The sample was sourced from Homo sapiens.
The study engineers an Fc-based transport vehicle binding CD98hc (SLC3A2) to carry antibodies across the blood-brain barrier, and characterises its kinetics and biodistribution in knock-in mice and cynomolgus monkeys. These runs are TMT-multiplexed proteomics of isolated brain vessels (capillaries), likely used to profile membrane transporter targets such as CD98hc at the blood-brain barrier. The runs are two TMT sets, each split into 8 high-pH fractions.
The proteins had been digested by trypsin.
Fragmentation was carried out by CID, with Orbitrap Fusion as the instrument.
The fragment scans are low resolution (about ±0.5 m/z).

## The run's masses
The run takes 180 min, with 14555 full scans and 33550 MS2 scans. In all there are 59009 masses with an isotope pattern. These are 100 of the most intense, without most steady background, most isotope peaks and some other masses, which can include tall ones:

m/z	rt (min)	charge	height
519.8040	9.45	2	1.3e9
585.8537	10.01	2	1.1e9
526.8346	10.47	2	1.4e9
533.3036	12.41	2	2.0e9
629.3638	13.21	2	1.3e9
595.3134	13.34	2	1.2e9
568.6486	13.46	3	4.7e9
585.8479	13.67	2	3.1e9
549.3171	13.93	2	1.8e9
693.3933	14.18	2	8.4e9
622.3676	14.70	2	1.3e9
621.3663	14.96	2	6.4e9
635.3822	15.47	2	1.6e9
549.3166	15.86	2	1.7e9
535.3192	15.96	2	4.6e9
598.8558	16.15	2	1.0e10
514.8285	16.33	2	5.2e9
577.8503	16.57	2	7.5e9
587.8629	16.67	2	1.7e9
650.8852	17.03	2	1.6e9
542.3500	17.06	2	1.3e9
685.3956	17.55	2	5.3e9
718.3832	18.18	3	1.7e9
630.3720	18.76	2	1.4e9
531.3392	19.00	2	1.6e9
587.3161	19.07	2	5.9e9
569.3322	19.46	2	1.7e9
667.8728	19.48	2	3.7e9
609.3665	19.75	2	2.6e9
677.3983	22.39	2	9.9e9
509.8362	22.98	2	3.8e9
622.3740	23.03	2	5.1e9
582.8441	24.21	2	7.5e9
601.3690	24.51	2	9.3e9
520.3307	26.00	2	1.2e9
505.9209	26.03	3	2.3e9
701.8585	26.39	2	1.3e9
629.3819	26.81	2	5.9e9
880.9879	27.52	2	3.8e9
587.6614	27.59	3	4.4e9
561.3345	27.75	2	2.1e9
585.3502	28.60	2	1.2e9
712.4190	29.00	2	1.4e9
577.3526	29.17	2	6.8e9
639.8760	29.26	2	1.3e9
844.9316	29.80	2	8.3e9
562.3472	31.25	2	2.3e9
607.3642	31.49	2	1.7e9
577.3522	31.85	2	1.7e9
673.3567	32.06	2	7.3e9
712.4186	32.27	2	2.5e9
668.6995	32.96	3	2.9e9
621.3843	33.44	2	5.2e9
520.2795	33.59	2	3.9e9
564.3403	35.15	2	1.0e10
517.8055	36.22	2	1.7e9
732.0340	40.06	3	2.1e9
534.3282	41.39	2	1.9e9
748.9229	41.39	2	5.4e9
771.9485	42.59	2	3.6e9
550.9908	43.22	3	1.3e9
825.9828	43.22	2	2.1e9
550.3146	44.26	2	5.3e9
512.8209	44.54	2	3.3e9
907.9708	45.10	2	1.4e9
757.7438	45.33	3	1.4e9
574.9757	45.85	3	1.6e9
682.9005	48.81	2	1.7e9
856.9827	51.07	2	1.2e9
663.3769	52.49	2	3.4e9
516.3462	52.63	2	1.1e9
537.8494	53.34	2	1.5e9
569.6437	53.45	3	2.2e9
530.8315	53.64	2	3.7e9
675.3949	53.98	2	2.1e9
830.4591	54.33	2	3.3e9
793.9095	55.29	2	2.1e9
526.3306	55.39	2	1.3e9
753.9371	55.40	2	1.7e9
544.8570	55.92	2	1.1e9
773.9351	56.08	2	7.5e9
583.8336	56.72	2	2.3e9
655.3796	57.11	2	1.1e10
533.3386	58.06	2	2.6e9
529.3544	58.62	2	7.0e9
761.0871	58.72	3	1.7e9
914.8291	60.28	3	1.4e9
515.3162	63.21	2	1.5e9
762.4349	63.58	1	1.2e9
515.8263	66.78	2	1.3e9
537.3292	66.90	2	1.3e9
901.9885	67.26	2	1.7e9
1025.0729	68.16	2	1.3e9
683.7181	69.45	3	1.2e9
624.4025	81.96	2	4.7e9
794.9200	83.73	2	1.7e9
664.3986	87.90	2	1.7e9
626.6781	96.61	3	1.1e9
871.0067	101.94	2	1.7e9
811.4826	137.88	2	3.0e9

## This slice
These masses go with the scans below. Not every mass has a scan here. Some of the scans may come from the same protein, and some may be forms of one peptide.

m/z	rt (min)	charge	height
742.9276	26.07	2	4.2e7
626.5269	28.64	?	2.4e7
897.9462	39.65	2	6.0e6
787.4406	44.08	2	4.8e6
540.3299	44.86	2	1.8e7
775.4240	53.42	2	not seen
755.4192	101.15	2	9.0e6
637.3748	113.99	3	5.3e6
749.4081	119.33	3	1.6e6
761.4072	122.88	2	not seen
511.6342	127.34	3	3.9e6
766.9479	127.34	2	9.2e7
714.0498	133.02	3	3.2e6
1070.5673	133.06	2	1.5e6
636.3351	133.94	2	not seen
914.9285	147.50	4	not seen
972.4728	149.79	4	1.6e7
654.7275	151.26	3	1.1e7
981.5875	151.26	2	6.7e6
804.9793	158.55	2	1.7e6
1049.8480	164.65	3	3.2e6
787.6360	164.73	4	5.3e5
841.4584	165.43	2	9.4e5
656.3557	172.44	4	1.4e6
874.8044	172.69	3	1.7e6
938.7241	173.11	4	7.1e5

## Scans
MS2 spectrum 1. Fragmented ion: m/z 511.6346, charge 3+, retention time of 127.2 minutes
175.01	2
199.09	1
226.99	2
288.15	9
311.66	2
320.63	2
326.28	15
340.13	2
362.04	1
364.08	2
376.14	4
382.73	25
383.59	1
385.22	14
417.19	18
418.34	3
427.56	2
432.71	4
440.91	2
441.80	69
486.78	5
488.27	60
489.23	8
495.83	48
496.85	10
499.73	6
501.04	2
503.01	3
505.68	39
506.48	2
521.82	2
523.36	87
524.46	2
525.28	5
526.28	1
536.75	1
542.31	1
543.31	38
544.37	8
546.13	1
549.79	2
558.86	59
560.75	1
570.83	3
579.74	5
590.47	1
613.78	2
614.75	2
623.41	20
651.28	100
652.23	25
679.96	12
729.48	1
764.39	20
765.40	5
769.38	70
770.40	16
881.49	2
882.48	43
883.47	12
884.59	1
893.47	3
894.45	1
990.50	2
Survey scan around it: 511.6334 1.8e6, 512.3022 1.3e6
Annotated peaks: 288.15: y2 | 326.28: y5^2 | 376.14: b5-18^2 | 382.73: y6^2 | 385.22: b5^2 | 417.19: y3 | 418.34: y3 13C | 432.71: b6-18^2 | 441.80: b6^2 | 486.78: y8-18^2 | 488.27: y4 | 489.23: y4 13C | 495.83: y8^2 | 505.68: precursor-18^3 | 523.36: b7^2 | 525.28: b3-18 | 526.28: b3-18 13C | 543.31: b3 | 544.37: b3 13C | 549.79: b8-18^2 | 558.86: b8^2 | 623.41: b9^2 | 651.28: y5 | 652.23: y5 13C | 679.96: b10^2 | 764.39: y6 | 765.40: y6 13C | 769.38: b5 | 770.40: b5 13C | 882.48: b6 | 883.47: b6 13C | 893.47: y7 | 894.45: y7 13C | 990.50: y8
Top candidate: (+229.16)-VLTPELYAELR
Confidence: 99%
Protein: Creatine kinase B-type (CKB, P12277)

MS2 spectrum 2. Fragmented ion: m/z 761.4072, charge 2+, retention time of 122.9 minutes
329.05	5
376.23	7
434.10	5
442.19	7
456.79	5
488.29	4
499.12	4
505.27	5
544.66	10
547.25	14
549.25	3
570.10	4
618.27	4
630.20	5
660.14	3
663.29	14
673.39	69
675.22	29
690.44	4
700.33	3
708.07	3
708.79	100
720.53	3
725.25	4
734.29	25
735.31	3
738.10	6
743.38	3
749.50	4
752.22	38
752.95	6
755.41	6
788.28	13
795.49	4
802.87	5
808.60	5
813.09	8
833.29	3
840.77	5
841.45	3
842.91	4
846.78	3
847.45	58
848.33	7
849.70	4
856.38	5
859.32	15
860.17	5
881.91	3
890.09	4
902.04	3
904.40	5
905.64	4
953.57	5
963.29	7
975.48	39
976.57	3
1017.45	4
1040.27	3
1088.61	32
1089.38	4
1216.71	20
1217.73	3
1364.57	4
Annotated peaks: 434.10: y4 | 488.29: b2-17 | 505.27: b2 | 547.25: y5 | 618.27: y6 | 663.29: b4 | 675.22: y7 | 734.29: b5 | 735.31: b5 13C | 752.22: precursor-18^2 | 788.28: y8 | 841.45: y9-18 | 847.45: b6 | 848.33: b6 13C | 859.32: y9 | 860.17: y9 13C | 904.40: b7 | 975.48: b8 | 976.57: b8 13C | 1017.45: y11 | 1088.61: b9 | 1216.71: b10 | 1217.73: b10 13C
Top candidate: (+229.16)-FQSAAIGALQEAS
Confidence: 99%
Protein: Histone H3.3 (H3-3A, P84243) (or a close relative)

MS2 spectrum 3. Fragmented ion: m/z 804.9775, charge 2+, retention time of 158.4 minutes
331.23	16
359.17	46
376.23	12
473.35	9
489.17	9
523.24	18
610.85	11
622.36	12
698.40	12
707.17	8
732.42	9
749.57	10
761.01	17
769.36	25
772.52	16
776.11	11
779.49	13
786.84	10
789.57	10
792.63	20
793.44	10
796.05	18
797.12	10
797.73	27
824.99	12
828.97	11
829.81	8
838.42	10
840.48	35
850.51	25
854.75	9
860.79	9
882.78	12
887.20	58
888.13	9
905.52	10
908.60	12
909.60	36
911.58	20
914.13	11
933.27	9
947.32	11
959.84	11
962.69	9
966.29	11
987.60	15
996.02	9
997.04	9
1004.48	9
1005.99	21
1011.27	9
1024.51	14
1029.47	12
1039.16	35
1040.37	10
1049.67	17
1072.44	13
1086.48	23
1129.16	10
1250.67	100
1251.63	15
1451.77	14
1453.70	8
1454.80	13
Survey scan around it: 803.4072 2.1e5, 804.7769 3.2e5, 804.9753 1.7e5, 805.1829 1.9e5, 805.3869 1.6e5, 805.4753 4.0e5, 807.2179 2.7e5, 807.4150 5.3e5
Annotated peaks: 331.23: a1 | 359.17: b1 | 376.23: y1 | 523.24: y2 | 622.36: y3 | 698.40: b4 | 769.36: y4 or b5 | 796.05: precursor-18^2 | 840.48: y5 | 911.58: y6 | 987.60: b7 | 1024.51: y7 | 1086.48: b8 | 1250.67: y9 | 1251.63: y9 13C
Top candidate: (+229.16)-EPELAAFVFK(+229.16)
Confidence: 99%
Protein: Rho guanine nucleotide exchange factor TIAM1 (TIAM1, Q13009)

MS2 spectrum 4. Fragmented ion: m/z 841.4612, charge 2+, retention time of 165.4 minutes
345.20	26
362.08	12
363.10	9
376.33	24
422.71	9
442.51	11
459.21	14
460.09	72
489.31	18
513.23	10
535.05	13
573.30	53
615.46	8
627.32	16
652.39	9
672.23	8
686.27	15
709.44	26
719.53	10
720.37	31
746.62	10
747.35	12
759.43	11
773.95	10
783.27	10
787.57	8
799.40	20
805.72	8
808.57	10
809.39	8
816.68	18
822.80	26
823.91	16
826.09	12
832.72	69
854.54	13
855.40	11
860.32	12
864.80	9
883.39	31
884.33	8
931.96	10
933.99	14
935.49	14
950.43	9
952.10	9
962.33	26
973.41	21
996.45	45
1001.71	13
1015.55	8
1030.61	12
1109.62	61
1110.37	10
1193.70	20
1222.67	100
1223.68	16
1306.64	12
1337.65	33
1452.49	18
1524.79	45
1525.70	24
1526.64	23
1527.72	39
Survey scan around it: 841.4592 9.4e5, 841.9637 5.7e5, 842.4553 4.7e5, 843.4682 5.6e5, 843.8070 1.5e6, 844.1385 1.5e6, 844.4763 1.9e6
Annotated peaks: 345.20: b1 | 459.21: y4 | 460.09: b2 | 573.30: y5 or b3 | 686.27: y6 | 720.37: b4 | 799.40: y7 | 832.72: precursor-18^2 | 883.39: b5 | 884.33: b5 13C | 996.45: b6 | 1109.62: y9 | 1222.67: y10 | 1337.65: y11
Top candidate: (+229.16)-DDIFYILNGNIR
Confidence: 99%
Protein: Interferon-induced protein 44 (IFI44, Q8TCB0)

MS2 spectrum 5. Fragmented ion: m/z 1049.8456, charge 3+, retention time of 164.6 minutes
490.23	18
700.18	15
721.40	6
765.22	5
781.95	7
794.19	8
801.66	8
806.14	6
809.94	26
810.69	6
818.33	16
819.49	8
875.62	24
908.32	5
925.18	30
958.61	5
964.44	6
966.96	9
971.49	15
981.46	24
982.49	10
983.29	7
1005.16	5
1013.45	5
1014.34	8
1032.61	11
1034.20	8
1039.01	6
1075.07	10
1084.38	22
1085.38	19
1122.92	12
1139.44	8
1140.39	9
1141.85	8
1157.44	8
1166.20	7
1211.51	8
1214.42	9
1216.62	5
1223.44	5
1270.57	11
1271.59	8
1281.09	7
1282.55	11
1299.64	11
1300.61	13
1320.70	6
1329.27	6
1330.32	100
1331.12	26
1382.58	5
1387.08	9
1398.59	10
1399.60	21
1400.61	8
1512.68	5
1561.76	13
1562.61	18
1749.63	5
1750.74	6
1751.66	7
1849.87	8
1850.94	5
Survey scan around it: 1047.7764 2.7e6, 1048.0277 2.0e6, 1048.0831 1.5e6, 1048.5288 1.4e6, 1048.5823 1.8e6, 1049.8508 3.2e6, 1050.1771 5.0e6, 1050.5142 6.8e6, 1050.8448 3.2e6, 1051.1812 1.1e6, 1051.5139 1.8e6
Annotated peaks: 490.23: y2 | 721.40: b4 | 765.22: y11^2 | 809.94: b13^2 | 818.33: y5 | 819.49: y5 13C | 875.62: y13^2 or b14^2 | 925.18: b15^2 | 964.44: y6-17 | 971.49: b6 | 981.46: y6 | 982.49: y6 13C | 1005.16: b16^2 | 1032.61: y17^2 | 1075.07: b18-18^2 | 1084.38: b18^2 or b7 | 1139.44: y8 | 1223.44: b20^2 | 1270.57: b9 or y21^2 | 1282.55: y9-17 | 1299.64: y9 or a10 | 1320.70: b22-18^2 | 1387.08: b23^2 | 1398.59: y10 or b11 | 1512.68: y11-17 | 1561.76: b12
Top candidate: (+229.16)-YTNLSYIGEGAYGMVC(+57.02)SAYDNVNK(+229.16)
Confidence: 99%
Protein: Mitogen-activated protein kinase 1 (MAPK1, P28482)

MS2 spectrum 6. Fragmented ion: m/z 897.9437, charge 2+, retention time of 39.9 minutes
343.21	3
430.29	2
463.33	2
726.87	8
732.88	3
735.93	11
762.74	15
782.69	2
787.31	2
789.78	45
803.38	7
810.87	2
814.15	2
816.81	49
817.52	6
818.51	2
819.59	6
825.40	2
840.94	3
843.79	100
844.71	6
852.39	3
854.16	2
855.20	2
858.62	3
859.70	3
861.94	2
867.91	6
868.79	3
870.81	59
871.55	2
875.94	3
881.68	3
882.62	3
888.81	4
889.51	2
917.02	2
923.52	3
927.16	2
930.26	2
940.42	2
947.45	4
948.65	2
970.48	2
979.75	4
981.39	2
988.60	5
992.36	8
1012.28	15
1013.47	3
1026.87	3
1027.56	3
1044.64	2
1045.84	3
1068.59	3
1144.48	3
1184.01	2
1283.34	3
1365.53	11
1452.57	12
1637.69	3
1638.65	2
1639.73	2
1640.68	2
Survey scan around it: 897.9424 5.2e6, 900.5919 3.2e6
Annotated peaks: 343.21: b1 | 430.29: b2 | 726.87: y11^2 | 803.38: b5 | 940.42: b6 | 992.36: y7 | 1068.59: b7 | 1365.53: y10 | 1452.57: y11
Top candidate: (+229.16)-ISPFEHQTYC(+57.02)QR
Confidence: 90%
Protein: Mitogen-activated protein kinase 1 (MAPK1, P28482) (or a close relative)

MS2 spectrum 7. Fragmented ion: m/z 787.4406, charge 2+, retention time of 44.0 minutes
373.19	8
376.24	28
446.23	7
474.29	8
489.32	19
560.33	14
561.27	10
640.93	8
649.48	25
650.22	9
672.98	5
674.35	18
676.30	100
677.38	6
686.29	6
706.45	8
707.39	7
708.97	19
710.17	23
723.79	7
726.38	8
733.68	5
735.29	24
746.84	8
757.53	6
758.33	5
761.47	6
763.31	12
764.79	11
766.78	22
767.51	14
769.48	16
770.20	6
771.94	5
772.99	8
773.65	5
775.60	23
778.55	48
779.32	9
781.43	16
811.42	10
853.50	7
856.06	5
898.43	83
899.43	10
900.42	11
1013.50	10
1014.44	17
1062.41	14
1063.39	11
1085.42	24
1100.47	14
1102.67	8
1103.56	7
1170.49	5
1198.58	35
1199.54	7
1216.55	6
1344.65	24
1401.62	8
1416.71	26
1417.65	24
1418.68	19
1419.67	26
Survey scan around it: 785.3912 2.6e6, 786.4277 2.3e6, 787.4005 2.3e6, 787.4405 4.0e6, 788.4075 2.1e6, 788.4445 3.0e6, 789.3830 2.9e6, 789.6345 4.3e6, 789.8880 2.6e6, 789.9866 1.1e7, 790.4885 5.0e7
Annotated peaks: 376.24: y1 | 446.23: a2 | 474.29: b2 | 489.32: y2 | 560.33: y3 | 561.27: b3 | 674.35: y4 | 676.30: b4 | 677.38: b4 13C | 735.29: a5 | 763.31: b5 | 778.55: precursor-18^2 | 811.42: y5 | 898.43: y6 | 899.43: y6 13C | 900.42: b6 | 1013.50: y7 | 1014.44: b7 | 1085.42: b8 | 1100.47: y8 | 1170.49: a9 | 1198.58: b9 | 1199.54: b9 13C
Top candidate: (+229.16)-PFSN(+0.98)SHNALK(+229.16)
Confidence: 99%
Protein: Creatine kinase B-type (CKB, P12277)

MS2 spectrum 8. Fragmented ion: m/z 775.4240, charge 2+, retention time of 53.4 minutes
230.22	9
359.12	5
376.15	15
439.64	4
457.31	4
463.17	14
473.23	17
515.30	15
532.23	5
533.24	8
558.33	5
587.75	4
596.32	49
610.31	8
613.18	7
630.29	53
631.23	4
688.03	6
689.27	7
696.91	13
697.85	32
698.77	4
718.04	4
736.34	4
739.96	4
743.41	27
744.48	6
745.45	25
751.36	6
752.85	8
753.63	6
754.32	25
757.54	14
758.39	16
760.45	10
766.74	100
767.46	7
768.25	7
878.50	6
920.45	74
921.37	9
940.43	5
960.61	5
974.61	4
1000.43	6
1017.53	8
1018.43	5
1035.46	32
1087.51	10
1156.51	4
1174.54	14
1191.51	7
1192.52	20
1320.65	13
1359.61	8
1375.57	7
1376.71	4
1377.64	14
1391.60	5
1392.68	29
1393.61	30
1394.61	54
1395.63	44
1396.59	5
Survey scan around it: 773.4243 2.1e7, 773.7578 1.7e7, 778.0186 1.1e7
Annotated peaks: 359.12: b1 | 376.15: y1 | 463.17: y2 | 515.30: b2 | 596.32: y7^2 | 610.31: y3 | 613.18: b3-17 | 630.29: b3 | 631.23: b3 13C | 766.74: precursor-18^2 | 920.45: y5 | 921.37: y5 13C | 940.43: b5 | 1017.53: y6-18 | 1035.46: y6 | 1087.51: b6 | 1156.51: b7-18 | 1174.54: b7 | 1191.51: y7
Top candidate: (+229.16)-ERDFYFSK(+229.16)
Confidence: 99%
Protein: Microtubule-associated protein RP/EB family member 3 (MAPRE3, Q9UPY8)

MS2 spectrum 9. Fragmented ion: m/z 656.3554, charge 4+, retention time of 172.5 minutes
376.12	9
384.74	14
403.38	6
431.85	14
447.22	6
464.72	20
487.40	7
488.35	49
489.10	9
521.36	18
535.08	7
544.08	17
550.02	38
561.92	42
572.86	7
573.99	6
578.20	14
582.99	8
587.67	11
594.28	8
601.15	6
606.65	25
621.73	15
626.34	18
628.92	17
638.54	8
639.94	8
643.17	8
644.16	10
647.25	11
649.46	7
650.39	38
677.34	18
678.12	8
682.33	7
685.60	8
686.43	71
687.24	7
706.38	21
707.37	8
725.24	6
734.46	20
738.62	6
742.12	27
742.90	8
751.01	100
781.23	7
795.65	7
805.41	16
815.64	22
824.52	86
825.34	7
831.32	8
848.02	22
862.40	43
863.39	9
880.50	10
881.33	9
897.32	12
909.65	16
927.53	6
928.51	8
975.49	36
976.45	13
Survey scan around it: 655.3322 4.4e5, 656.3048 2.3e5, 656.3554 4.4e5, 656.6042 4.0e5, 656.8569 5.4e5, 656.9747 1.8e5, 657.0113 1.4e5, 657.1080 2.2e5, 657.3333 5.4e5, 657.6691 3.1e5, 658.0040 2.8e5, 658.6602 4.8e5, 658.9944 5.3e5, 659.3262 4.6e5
Annotated peaks: 376.12: y1 | 384.74: y5^2 | 447.22: y2 | 464.72: y6^2 | 488.35: b7^2 | 521.36: y7^2 | 550.02: y12^3 | 561.92: b8^2 | 626.34: b9^2 | 628.92: y9^2 | 639.94: y15^3 | 686.43: y10^2 | 706.38: b4 | 707.37: b4 13C | 734.46: b11^2 | 751.01: y11^2 | 805.41: b5 | 824.52: y12^2 | 848.02: b13^2 | 862.40: b6 | 863.39: b6 13C | 909.65: y14^2 | 928.51: y6 | 975.49: b7 | 976.45: b7 13C
Top candidate: (+229.16)-EAYLVGLFEDTNLC(+57.02)AIHAK(+229.16)
Confidence: 99%
Protein: Histone H3.3 (H3-3A, P84243) (or a close relative)

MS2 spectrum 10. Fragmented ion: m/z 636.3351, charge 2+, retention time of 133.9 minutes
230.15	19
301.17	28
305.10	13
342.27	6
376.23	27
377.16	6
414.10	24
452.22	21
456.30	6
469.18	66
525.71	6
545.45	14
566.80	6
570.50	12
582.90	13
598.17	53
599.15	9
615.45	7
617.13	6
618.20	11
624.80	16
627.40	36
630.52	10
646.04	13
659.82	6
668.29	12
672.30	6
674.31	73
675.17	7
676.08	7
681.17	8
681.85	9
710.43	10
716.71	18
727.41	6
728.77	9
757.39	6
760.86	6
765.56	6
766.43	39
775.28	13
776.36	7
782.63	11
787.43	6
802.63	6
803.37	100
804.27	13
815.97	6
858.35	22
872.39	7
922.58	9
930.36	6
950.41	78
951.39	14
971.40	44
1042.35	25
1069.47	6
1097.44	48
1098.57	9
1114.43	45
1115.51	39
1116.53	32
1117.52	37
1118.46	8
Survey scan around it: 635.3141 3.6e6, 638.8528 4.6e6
Annotated peaks: 301.17: b1 | 305.10: y2-17 | 414.10: b2 | 452.22: y3-17 | 469.18: y3 | 598.17: y4 | 599.15: y4 13C | 627.40: precursor-18^2 | 674.31: b4 | 675.17: b4 13C | 727.41: y5 | 803.37: b5 | 804.27: b5 13C | 858.35: y6 | 950.41: b6 | 951.39: b6 13C | 971.40: y7 | 1069.47: a7 | 1097.44: b7 | 1098.57: b7 13C
Top candidate: (+229.16)-ALMEEFFR
Confidence: 99%
Protein: Dual specificity calcium/calmodulin-dependent 3',5'-cyclic nucleotide phosphodiesterase 1B (PDE1B, Q01064)

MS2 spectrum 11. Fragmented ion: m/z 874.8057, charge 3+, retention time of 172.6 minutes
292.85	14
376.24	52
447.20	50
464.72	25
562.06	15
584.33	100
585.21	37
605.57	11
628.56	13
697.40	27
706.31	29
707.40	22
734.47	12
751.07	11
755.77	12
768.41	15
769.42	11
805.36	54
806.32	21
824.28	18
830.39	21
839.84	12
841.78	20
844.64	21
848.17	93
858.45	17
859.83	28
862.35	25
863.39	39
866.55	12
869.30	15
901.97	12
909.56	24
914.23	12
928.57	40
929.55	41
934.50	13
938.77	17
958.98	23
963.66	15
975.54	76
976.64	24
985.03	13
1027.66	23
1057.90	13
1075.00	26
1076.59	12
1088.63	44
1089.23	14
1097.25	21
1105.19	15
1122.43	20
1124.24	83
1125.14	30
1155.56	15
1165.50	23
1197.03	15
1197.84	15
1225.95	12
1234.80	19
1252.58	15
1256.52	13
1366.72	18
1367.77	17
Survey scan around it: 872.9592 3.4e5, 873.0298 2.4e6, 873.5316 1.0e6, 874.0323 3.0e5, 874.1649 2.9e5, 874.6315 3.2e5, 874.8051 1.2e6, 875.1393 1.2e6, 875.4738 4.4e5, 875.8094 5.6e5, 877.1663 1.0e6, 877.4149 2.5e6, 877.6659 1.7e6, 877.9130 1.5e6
Same neutral mass as scan 9, at another charge and at about the same time. The peaks in common include scan 9's b13^2, y1, y2, y6, y6^2, y11^2, y12^2 and y14^2.
Annotated peaks: 292.85: y3^2 | 376.24: y1 | 447.20: y2 | 464.72: y6^2 | 584.33: y3 | 585.21: y3 13C | 697.40: y4 | 706.31: b4 | 734.47: b11^2 | 751.07: y11^2 | 768.41: y5 | 805.36: b5 | 806.32: b5 13C | 824.28: y12^2 | 848.17: b13^2 | 862.35: b6 | 909.56: y14^2 | 928.57: y6 | 958.98: y15^2 | 963.66: b15^2 | 975.54: b7 | 976.64: b7 13C | 1088.63: b17^2 | 1097.25: y17^2 | 1124.24: b18^2 | 1155.56: y8 | 1256.52: y9 | 1366.72: b10 | 1367.77: b10 13C
Top candidate: (+229.16)-EAYLVGLFEDTNLC(+57.02)AIHAK(+229.16)
Confidence: 99%
Protein: Histone H3.3 (H3-3A, P84243) (or a close relative)

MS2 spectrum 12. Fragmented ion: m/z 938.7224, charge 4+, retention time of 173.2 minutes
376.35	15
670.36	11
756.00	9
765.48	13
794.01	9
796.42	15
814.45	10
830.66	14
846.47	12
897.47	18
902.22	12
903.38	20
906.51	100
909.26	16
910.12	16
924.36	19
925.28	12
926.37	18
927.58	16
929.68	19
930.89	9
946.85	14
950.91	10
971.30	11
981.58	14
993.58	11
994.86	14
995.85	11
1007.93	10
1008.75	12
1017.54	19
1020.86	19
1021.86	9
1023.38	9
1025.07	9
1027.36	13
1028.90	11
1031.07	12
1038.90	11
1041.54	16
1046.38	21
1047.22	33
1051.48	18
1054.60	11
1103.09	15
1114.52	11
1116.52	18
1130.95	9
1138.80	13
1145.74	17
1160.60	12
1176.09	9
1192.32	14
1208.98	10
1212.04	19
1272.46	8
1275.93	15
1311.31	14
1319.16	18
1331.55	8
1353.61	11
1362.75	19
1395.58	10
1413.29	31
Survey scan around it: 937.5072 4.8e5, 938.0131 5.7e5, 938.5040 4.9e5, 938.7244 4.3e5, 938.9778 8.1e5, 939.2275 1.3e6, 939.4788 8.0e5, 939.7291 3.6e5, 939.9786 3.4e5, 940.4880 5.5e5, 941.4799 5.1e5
Annotated peaks: 670.36: b5 | 796.42: b7-18 | 814.45: b7 | 846.47: y15^2 | 1031.07: b19^2 | 1103.09: y20^2 | 1275.93: y23^2 | 1319.16: y24^2 | 1331.55: b12 | 1362.75: y25^2 | 1413.29: y26^2
Top candidate: (+229.16)-AIGQAGSLTSSEDTLTVVTADHSHVFTFGGYTPR
Confidence: 99%
Protein: Alkaline phosphatase, tissue-nonspecific isozyme (ALPL, P05186)

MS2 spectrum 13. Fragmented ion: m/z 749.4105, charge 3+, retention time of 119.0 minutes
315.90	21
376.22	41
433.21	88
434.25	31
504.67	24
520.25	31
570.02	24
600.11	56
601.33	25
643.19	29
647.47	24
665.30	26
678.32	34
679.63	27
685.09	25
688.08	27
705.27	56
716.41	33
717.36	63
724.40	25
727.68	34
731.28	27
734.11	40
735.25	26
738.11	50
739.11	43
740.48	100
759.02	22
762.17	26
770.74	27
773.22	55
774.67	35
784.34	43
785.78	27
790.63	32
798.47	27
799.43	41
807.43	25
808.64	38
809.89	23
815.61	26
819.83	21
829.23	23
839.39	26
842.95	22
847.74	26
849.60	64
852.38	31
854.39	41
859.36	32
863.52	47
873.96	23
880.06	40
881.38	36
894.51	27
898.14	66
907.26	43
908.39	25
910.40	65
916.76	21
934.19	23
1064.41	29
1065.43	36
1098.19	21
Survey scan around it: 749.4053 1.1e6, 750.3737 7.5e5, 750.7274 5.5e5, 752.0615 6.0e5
Annotated peaks: no assignments
Top candidate: not identified

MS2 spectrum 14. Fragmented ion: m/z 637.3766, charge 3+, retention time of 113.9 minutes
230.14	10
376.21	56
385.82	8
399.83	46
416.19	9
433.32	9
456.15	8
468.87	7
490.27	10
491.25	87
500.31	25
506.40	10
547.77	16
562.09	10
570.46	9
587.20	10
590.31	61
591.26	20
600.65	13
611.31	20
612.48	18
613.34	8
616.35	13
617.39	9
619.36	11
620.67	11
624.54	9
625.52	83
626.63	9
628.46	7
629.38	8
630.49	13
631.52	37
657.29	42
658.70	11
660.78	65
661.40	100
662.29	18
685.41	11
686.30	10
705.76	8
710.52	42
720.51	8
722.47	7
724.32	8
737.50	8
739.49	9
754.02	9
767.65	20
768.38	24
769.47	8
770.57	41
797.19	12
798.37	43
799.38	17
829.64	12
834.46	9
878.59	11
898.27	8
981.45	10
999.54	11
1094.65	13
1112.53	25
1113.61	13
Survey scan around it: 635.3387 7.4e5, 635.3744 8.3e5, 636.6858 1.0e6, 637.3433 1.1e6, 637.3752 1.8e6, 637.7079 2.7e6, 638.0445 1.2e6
Annotated peaks: 376.21: y1 | 399.83: y5^2 | 416.19: b2 | 491.25: y2 | 500.31: b7^2 | 547.77: b8-18^2 | 590.31: y3 | 591.26: y3 13C | 616.35: b9-18^2 | 625.52: b9^2 | 629.38: a4 | 631.52: precursor-18^3 | 657.29: b4 | 660.78: b10^2 | 661.40: y4 | 662.29: y4 13C | 710.52: b11^2 | 768.38: b12^2 | 798.37: y5 | 799.38: y5 13C | 981.45: b7-18 | 999.54: b7 | 1112.53: b8 | 1113.61: b8 13C
Top candidate: (+229.16)-ADQLIQTLHAVDK(+229.16)
Confidence: 99%
Protein: Cadherin-6 (CDH6, P55285)

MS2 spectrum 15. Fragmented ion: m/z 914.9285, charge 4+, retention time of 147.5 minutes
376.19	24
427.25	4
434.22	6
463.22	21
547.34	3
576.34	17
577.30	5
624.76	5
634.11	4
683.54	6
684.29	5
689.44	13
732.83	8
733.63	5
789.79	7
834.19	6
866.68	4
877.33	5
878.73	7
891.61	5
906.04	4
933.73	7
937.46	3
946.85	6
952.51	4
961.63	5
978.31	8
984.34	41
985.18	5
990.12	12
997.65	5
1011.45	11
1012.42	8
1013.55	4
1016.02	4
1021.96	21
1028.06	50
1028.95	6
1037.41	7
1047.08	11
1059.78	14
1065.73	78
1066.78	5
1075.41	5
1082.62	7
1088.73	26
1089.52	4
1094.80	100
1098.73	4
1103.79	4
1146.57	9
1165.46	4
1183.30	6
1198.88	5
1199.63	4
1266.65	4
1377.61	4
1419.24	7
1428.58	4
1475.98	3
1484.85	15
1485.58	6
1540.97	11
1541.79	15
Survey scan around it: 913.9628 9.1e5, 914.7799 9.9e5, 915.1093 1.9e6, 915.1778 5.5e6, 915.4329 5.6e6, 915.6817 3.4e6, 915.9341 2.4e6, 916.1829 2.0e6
Annotated peaks: 376.19: y1 | 463.22: y2 | 576.34: y3 | 577.30: y3 13C | 689.44: y4 | 946.85: b15^2 | 990.12: b16^2 | 1047.08: b17^2 | 1075.41: b18^2 | 1377.61: b26^2 | 1484.85: b28^2 | 1540.97: b29^2
Top candidate: EC(+57.02)ENC(+57.02)DC(+57.02)LQGFQLTHSLGGGTGSGMGTLLISK(+229.16)
Confidence: 90%
Protein: Tubulin beta-3 chain (TUBB3, Q13509)

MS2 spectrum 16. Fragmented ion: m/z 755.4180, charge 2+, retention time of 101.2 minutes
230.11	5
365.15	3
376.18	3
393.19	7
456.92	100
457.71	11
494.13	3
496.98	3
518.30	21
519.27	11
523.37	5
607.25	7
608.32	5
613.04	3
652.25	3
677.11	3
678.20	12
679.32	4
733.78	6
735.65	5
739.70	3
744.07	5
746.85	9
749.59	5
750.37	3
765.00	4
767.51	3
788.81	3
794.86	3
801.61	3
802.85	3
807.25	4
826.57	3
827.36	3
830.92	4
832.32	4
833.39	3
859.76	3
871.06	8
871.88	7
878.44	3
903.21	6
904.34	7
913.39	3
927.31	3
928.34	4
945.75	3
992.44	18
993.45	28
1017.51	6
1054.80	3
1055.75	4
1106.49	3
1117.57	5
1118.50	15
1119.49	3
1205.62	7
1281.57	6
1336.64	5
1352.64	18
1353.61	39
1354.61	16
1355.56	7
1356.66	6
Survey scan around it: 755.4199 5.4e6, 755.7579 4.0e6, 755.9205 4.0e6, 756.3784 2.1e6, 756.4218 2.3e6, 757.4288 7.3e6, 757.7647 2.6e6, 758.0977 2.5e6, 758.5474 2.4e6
Annotated peaks: 365.15: a1 | 393.19: b1 | 494.13: b2 | 518.30: y4 | 607.25: b3 | 678.20: b4 | 679.32: b4 13C | 832.32: y7 | 992.44: b7 | 1117.57: y10
Top candidate: (+229.16)-YTLAAQDLVMR
Confidence: 99%
Protein: Protein phosphatase 1H (PPM1H, Q9ULR3)

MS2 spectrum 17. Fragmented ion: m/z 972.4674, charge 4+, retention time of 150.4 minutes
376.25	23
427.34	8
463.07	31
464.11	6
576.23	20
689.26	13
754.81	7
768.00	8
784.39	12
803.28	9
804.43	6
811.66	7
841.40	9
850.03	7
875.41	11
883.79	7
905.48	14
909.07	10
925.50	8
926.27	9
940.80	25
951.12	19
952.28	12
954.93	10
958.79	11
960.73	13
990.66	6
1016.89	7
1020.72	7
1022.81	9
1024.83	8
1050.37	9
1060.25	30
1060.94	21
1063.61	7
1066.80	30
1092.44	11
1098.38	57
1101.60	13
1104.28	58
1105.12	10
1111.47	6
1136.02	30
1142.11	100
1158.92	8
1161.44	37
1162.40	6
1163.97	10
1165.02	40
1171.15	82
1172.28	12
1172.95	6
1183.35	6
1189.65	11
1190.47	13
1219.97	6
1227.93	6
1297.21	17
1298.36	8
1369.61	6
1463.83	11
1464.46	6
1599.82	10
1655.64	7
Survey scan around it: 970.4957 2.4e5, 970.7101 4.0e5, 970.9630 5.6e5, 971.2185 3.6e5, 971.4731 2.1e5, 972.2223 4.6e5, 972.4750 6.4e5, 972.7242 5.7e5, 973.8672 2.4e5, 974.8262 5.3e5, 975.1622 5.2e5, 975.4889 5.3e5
Annotated peaks: 376.25: y1 | 463.07: y2 | 464.11: y2 13C | 576.23: y3 | 689.26: y4 | 784.39: y5-18 | 960.73: y7 | 1161.44: b17^2 | 1190.47: b18^2 | 1369.61: b23^2 | 1463.83: b25^2 | 1655.64: b29^2
Top candidate: (+229.16)-EC(+57.02)ENC(+57.02)DC(+57.02)LQGFQLTHSLGGGTGSGMGTLLISK(+229.16) picked at isotope +1
Confidence: 45%
Other contenders: (+229.16)-EC(+57.02)EN(+0.98)C(+57.02)DC(+57.02)LQGFQLTHSLGGGTGSGMGTLLISK(+229.16) (prob. 15%); (+229.16)-EC(+57.02)ENC(+57.02)DC(+57.02)LQGFQ(+0.98)LTHSLGGGTGSGMGTLLISK(+229.16) (prob. 10%); (+229.16)-EC(+57.02)ENC(+57.02)DC(+57.02)LQ(+0.98)GFQLTHSLGGGTGSGMGTLLISK(+229.16) (prob. 10%)
Protein: Tubulin beta-3 chain (TUBB3, Q13509), if the peptide is right

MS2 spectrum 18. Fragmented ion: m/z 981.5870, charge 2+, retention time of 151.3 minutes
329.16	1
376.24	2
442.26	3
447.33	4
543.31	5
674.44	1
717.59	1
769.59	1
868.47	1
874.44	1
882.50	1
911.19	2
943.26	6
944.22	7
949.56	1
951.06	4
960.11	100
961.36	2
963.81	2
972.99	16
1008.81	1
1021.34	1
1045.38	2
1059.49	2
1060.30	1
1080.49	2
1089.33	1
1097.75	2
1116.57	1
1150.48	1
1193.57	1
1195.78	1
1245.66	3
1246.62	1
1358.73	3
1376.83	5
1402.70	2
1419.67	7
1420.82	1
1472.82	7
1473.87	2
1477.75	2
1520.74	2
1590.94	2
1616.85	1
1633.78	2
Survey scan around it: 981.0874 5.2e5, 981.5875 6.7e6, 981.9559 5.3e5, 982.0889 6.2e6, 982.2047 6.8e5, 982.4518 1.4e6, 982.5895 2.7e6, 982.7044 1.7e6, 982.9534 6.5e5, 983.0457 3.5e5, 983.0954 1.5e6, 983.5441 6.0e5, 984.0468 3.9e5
Relative to scan 1, the neutral mass is about 429.28 Da heavier. Shared peaks include that scan's b3 and b6. Shifted by that mass: that scan's y8 to 1419.67 (y10 here).
Annotated peaks: 329.16: b1 | 376.24: y1 | 442.26: b2 | 447.33: y2 | 543.31: b3 | 882.50: b6 | 1116.57: b8 | 1245.66: b9 | 1246.62: b9 13C | 1358.73: b10 | 1402.70: y10-17 | 1419.67: y10 | 1420.82: y10 13C | 1520.74: y11
Top candidate: (+229.16)-VLTPELYAELR(+0.98)AK(+229.16)
Confidence: 90%
Protein: Creatine kinase B-type (CKB, P12277)

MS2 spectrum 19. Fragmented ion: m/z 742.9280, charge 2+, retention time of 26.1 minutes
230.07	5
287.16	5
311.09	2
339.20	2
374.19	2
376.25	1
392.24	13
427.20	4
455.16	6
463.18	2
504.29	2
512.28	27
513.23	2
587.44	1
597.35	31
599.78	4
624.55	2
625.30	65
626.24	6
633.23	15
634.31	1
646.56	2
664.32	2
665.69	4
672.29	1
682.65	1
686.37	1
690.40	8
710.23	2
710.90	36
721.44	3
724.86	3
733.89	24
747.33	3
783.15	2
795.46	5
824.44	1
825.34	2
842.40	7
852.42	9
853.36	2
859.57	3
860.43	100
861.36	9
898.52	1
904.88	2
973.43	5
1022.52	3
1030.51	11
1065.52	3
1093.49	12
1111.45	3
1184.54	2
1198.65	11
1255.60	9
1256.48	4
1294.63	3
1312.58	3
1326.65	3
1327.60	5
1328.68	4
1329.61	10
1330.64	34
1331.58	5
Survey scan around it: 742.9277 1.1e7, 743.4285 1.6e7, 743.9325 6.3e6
Annotated peaks: no assignments
Top candidate: no peptide assigned

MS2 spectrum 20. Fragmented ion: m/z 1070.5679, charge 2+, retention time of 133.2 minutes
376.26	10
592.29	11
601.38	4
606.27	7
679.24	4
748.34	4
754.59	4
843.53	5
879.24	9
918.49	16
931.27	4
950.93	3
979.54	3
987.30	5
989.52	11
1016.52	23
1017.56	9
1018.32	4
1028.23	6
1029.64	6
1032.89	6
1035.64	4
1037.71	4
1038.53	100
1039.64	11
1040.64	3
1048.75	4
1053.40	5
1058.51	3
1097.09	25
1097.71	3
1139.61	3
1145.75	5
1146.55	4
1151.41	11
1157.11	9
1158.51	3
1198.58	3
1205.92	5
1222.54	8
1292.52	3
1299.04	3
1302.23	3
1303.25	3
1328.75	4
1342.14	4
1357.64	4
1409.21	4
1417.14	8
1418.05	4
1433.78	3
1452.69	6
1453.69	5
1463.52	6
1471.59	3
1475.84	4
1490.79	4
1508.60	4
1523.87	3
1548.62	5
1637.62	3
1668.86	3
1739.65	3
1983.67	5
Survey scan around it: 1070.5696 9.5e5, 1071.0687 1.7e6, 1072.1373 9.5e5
Annotated peaks: 376.26: y1 | 592.29: y3 | 601.38: b4 | 748.34: b5 | 918.49: b7 | 989.52: b8 | 1151.41: y8 | 1222.54: y9 | 1328.75: b11-18 | 1433.78: b12 | 1548.62: b13
Top candidate: (+229.16)-GNSIFGLAPM(+15.99)LSDTDK(+229.16)
Confidence: 99%
Protein: Alkaline phosphatase, tissue-nonspecific isozyme (ALPL, P05186)

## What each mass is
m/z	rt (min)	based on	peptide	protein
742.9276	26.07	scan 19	unknown	-
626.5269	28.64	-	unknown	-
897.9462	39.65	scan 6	(+229.16)-ISPFEHQTYC(+57.02)QR	MAPK1 (or a close relative)
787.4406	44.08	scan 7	(+229.16)-PFSN(+0.98)SHNALK(+229.16)	CKB
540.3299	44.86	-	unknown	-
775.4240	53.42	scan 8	(+229.16)-ERDFYFSK(+229.16)	MAPRE3
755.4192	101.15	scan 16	(+229.16)-YTLAAQDLVMR	PPM1H
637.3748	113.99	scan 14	(+229.16)-ADQLIQTLHAVDK(+229.16)	CDH6
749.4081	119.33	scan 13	unknown	-
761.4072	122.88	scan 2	(+229.16)-FQSAAIGALQEAS	H3-3A (or a close relative)
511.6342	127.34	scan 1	(+229.16)-VLTPELYAELR	CKB
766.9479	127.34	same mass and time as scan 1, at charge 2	(+229.16)-VLTPELYAELR	CKB
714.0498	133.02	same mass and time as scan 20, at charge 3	(+229.16)-GNSIFGLAPM(+15.99)LSDTDK(+229.16)	ALPL
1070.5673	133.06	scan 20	(+229.16)-GNSIFGLAPM(+15.99)LSDTDK(+229.16)	ALPL
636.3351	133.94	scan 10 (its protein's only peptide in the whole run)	(+229.16)-ALMEEFFR	PDE1B (rests on one peptide)
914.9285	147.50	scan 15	EC(+57.02)ENC(+57.02)DC(+57.02)LQGFQLTHSLGGGTGSGMGTLLISK(+229.16)	TUBB3
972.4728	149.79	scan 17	(+229.16)-EC(+57.02)ENC(+57.02)DC(+57.02)LQGFQLTHSLGGGTGSGMGTLLISK(+229.16) picked at isotope +1 (only a guess)	TUBB3, if the peptide is right
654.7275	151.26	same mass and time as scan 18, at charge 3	(+229.16)-VLTPELYAELR(+0.98)AK(+229.16)	CKB
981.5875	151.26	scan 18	(+229.16)-VLTPELYAELR(+0.98)AK(+229.16)	CKB
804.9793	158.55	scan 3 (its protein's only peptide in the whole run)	(+229.16)-EPELAAFVFK(+229.16)	TIAM1 (rests on one peptide)
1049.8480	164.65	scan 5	(+229.16)-YTNLSYIGEGAYGMVC(+57.02)SAYDNVNK(+229.16)	MAPK1
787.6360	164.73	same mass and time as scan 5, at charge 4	(+229.16)-YTNLSYIGEGAYGMVC(+57.02)SAYDNVNK(+229.16)	MAPK1
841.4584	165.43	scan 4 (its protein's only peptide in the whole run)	(+229.16)-DDIFYILNGNIR	IFI44 (rests on one peptide)
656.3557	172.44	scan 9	(+229.16)-EAYLVGLFEDTNLC(+57.02)AIHAK(+229.16)	H3-3A (or a close relative)
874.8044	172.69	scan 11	(+229.16)-EAYLVGLFEDTNLC(+57.02)AIHAK(+229.16)	H3-3A (or a close relative)
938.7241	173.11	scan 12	(+229.16)-AIGQAGSLTSSEDTLTVVTADHSHVFTFGGYTPR	ALPL

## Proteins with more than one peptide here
- Scans 1, 7 and 18: 3 peptides of Creatine kinase B-type (CKB, P12277). These scans cover residues 2-11 and 33-45 of its 381 residues.
- Scans 2, 9 and 11: 2 peptides of Histone H3.3 (H3-3A, P84243). These scans cover residues 85-116 of its 136 residues. Each could also come from a close relative.
- Scans 5 and 6: 2 peptides of Mitogen-activated protein kinase 1 (MAPK1, P28482). These scans cover residues 25-48 and 56-67 of its 360 residues. 1 of the peptides could also come from a close relative.
- Scans 12 and 20: 2 peptides of Alkaline phosphatase, tissue-nonspecific isozyme (ALPL, P05186). These scans cover residues 358-407 of its 524 residues.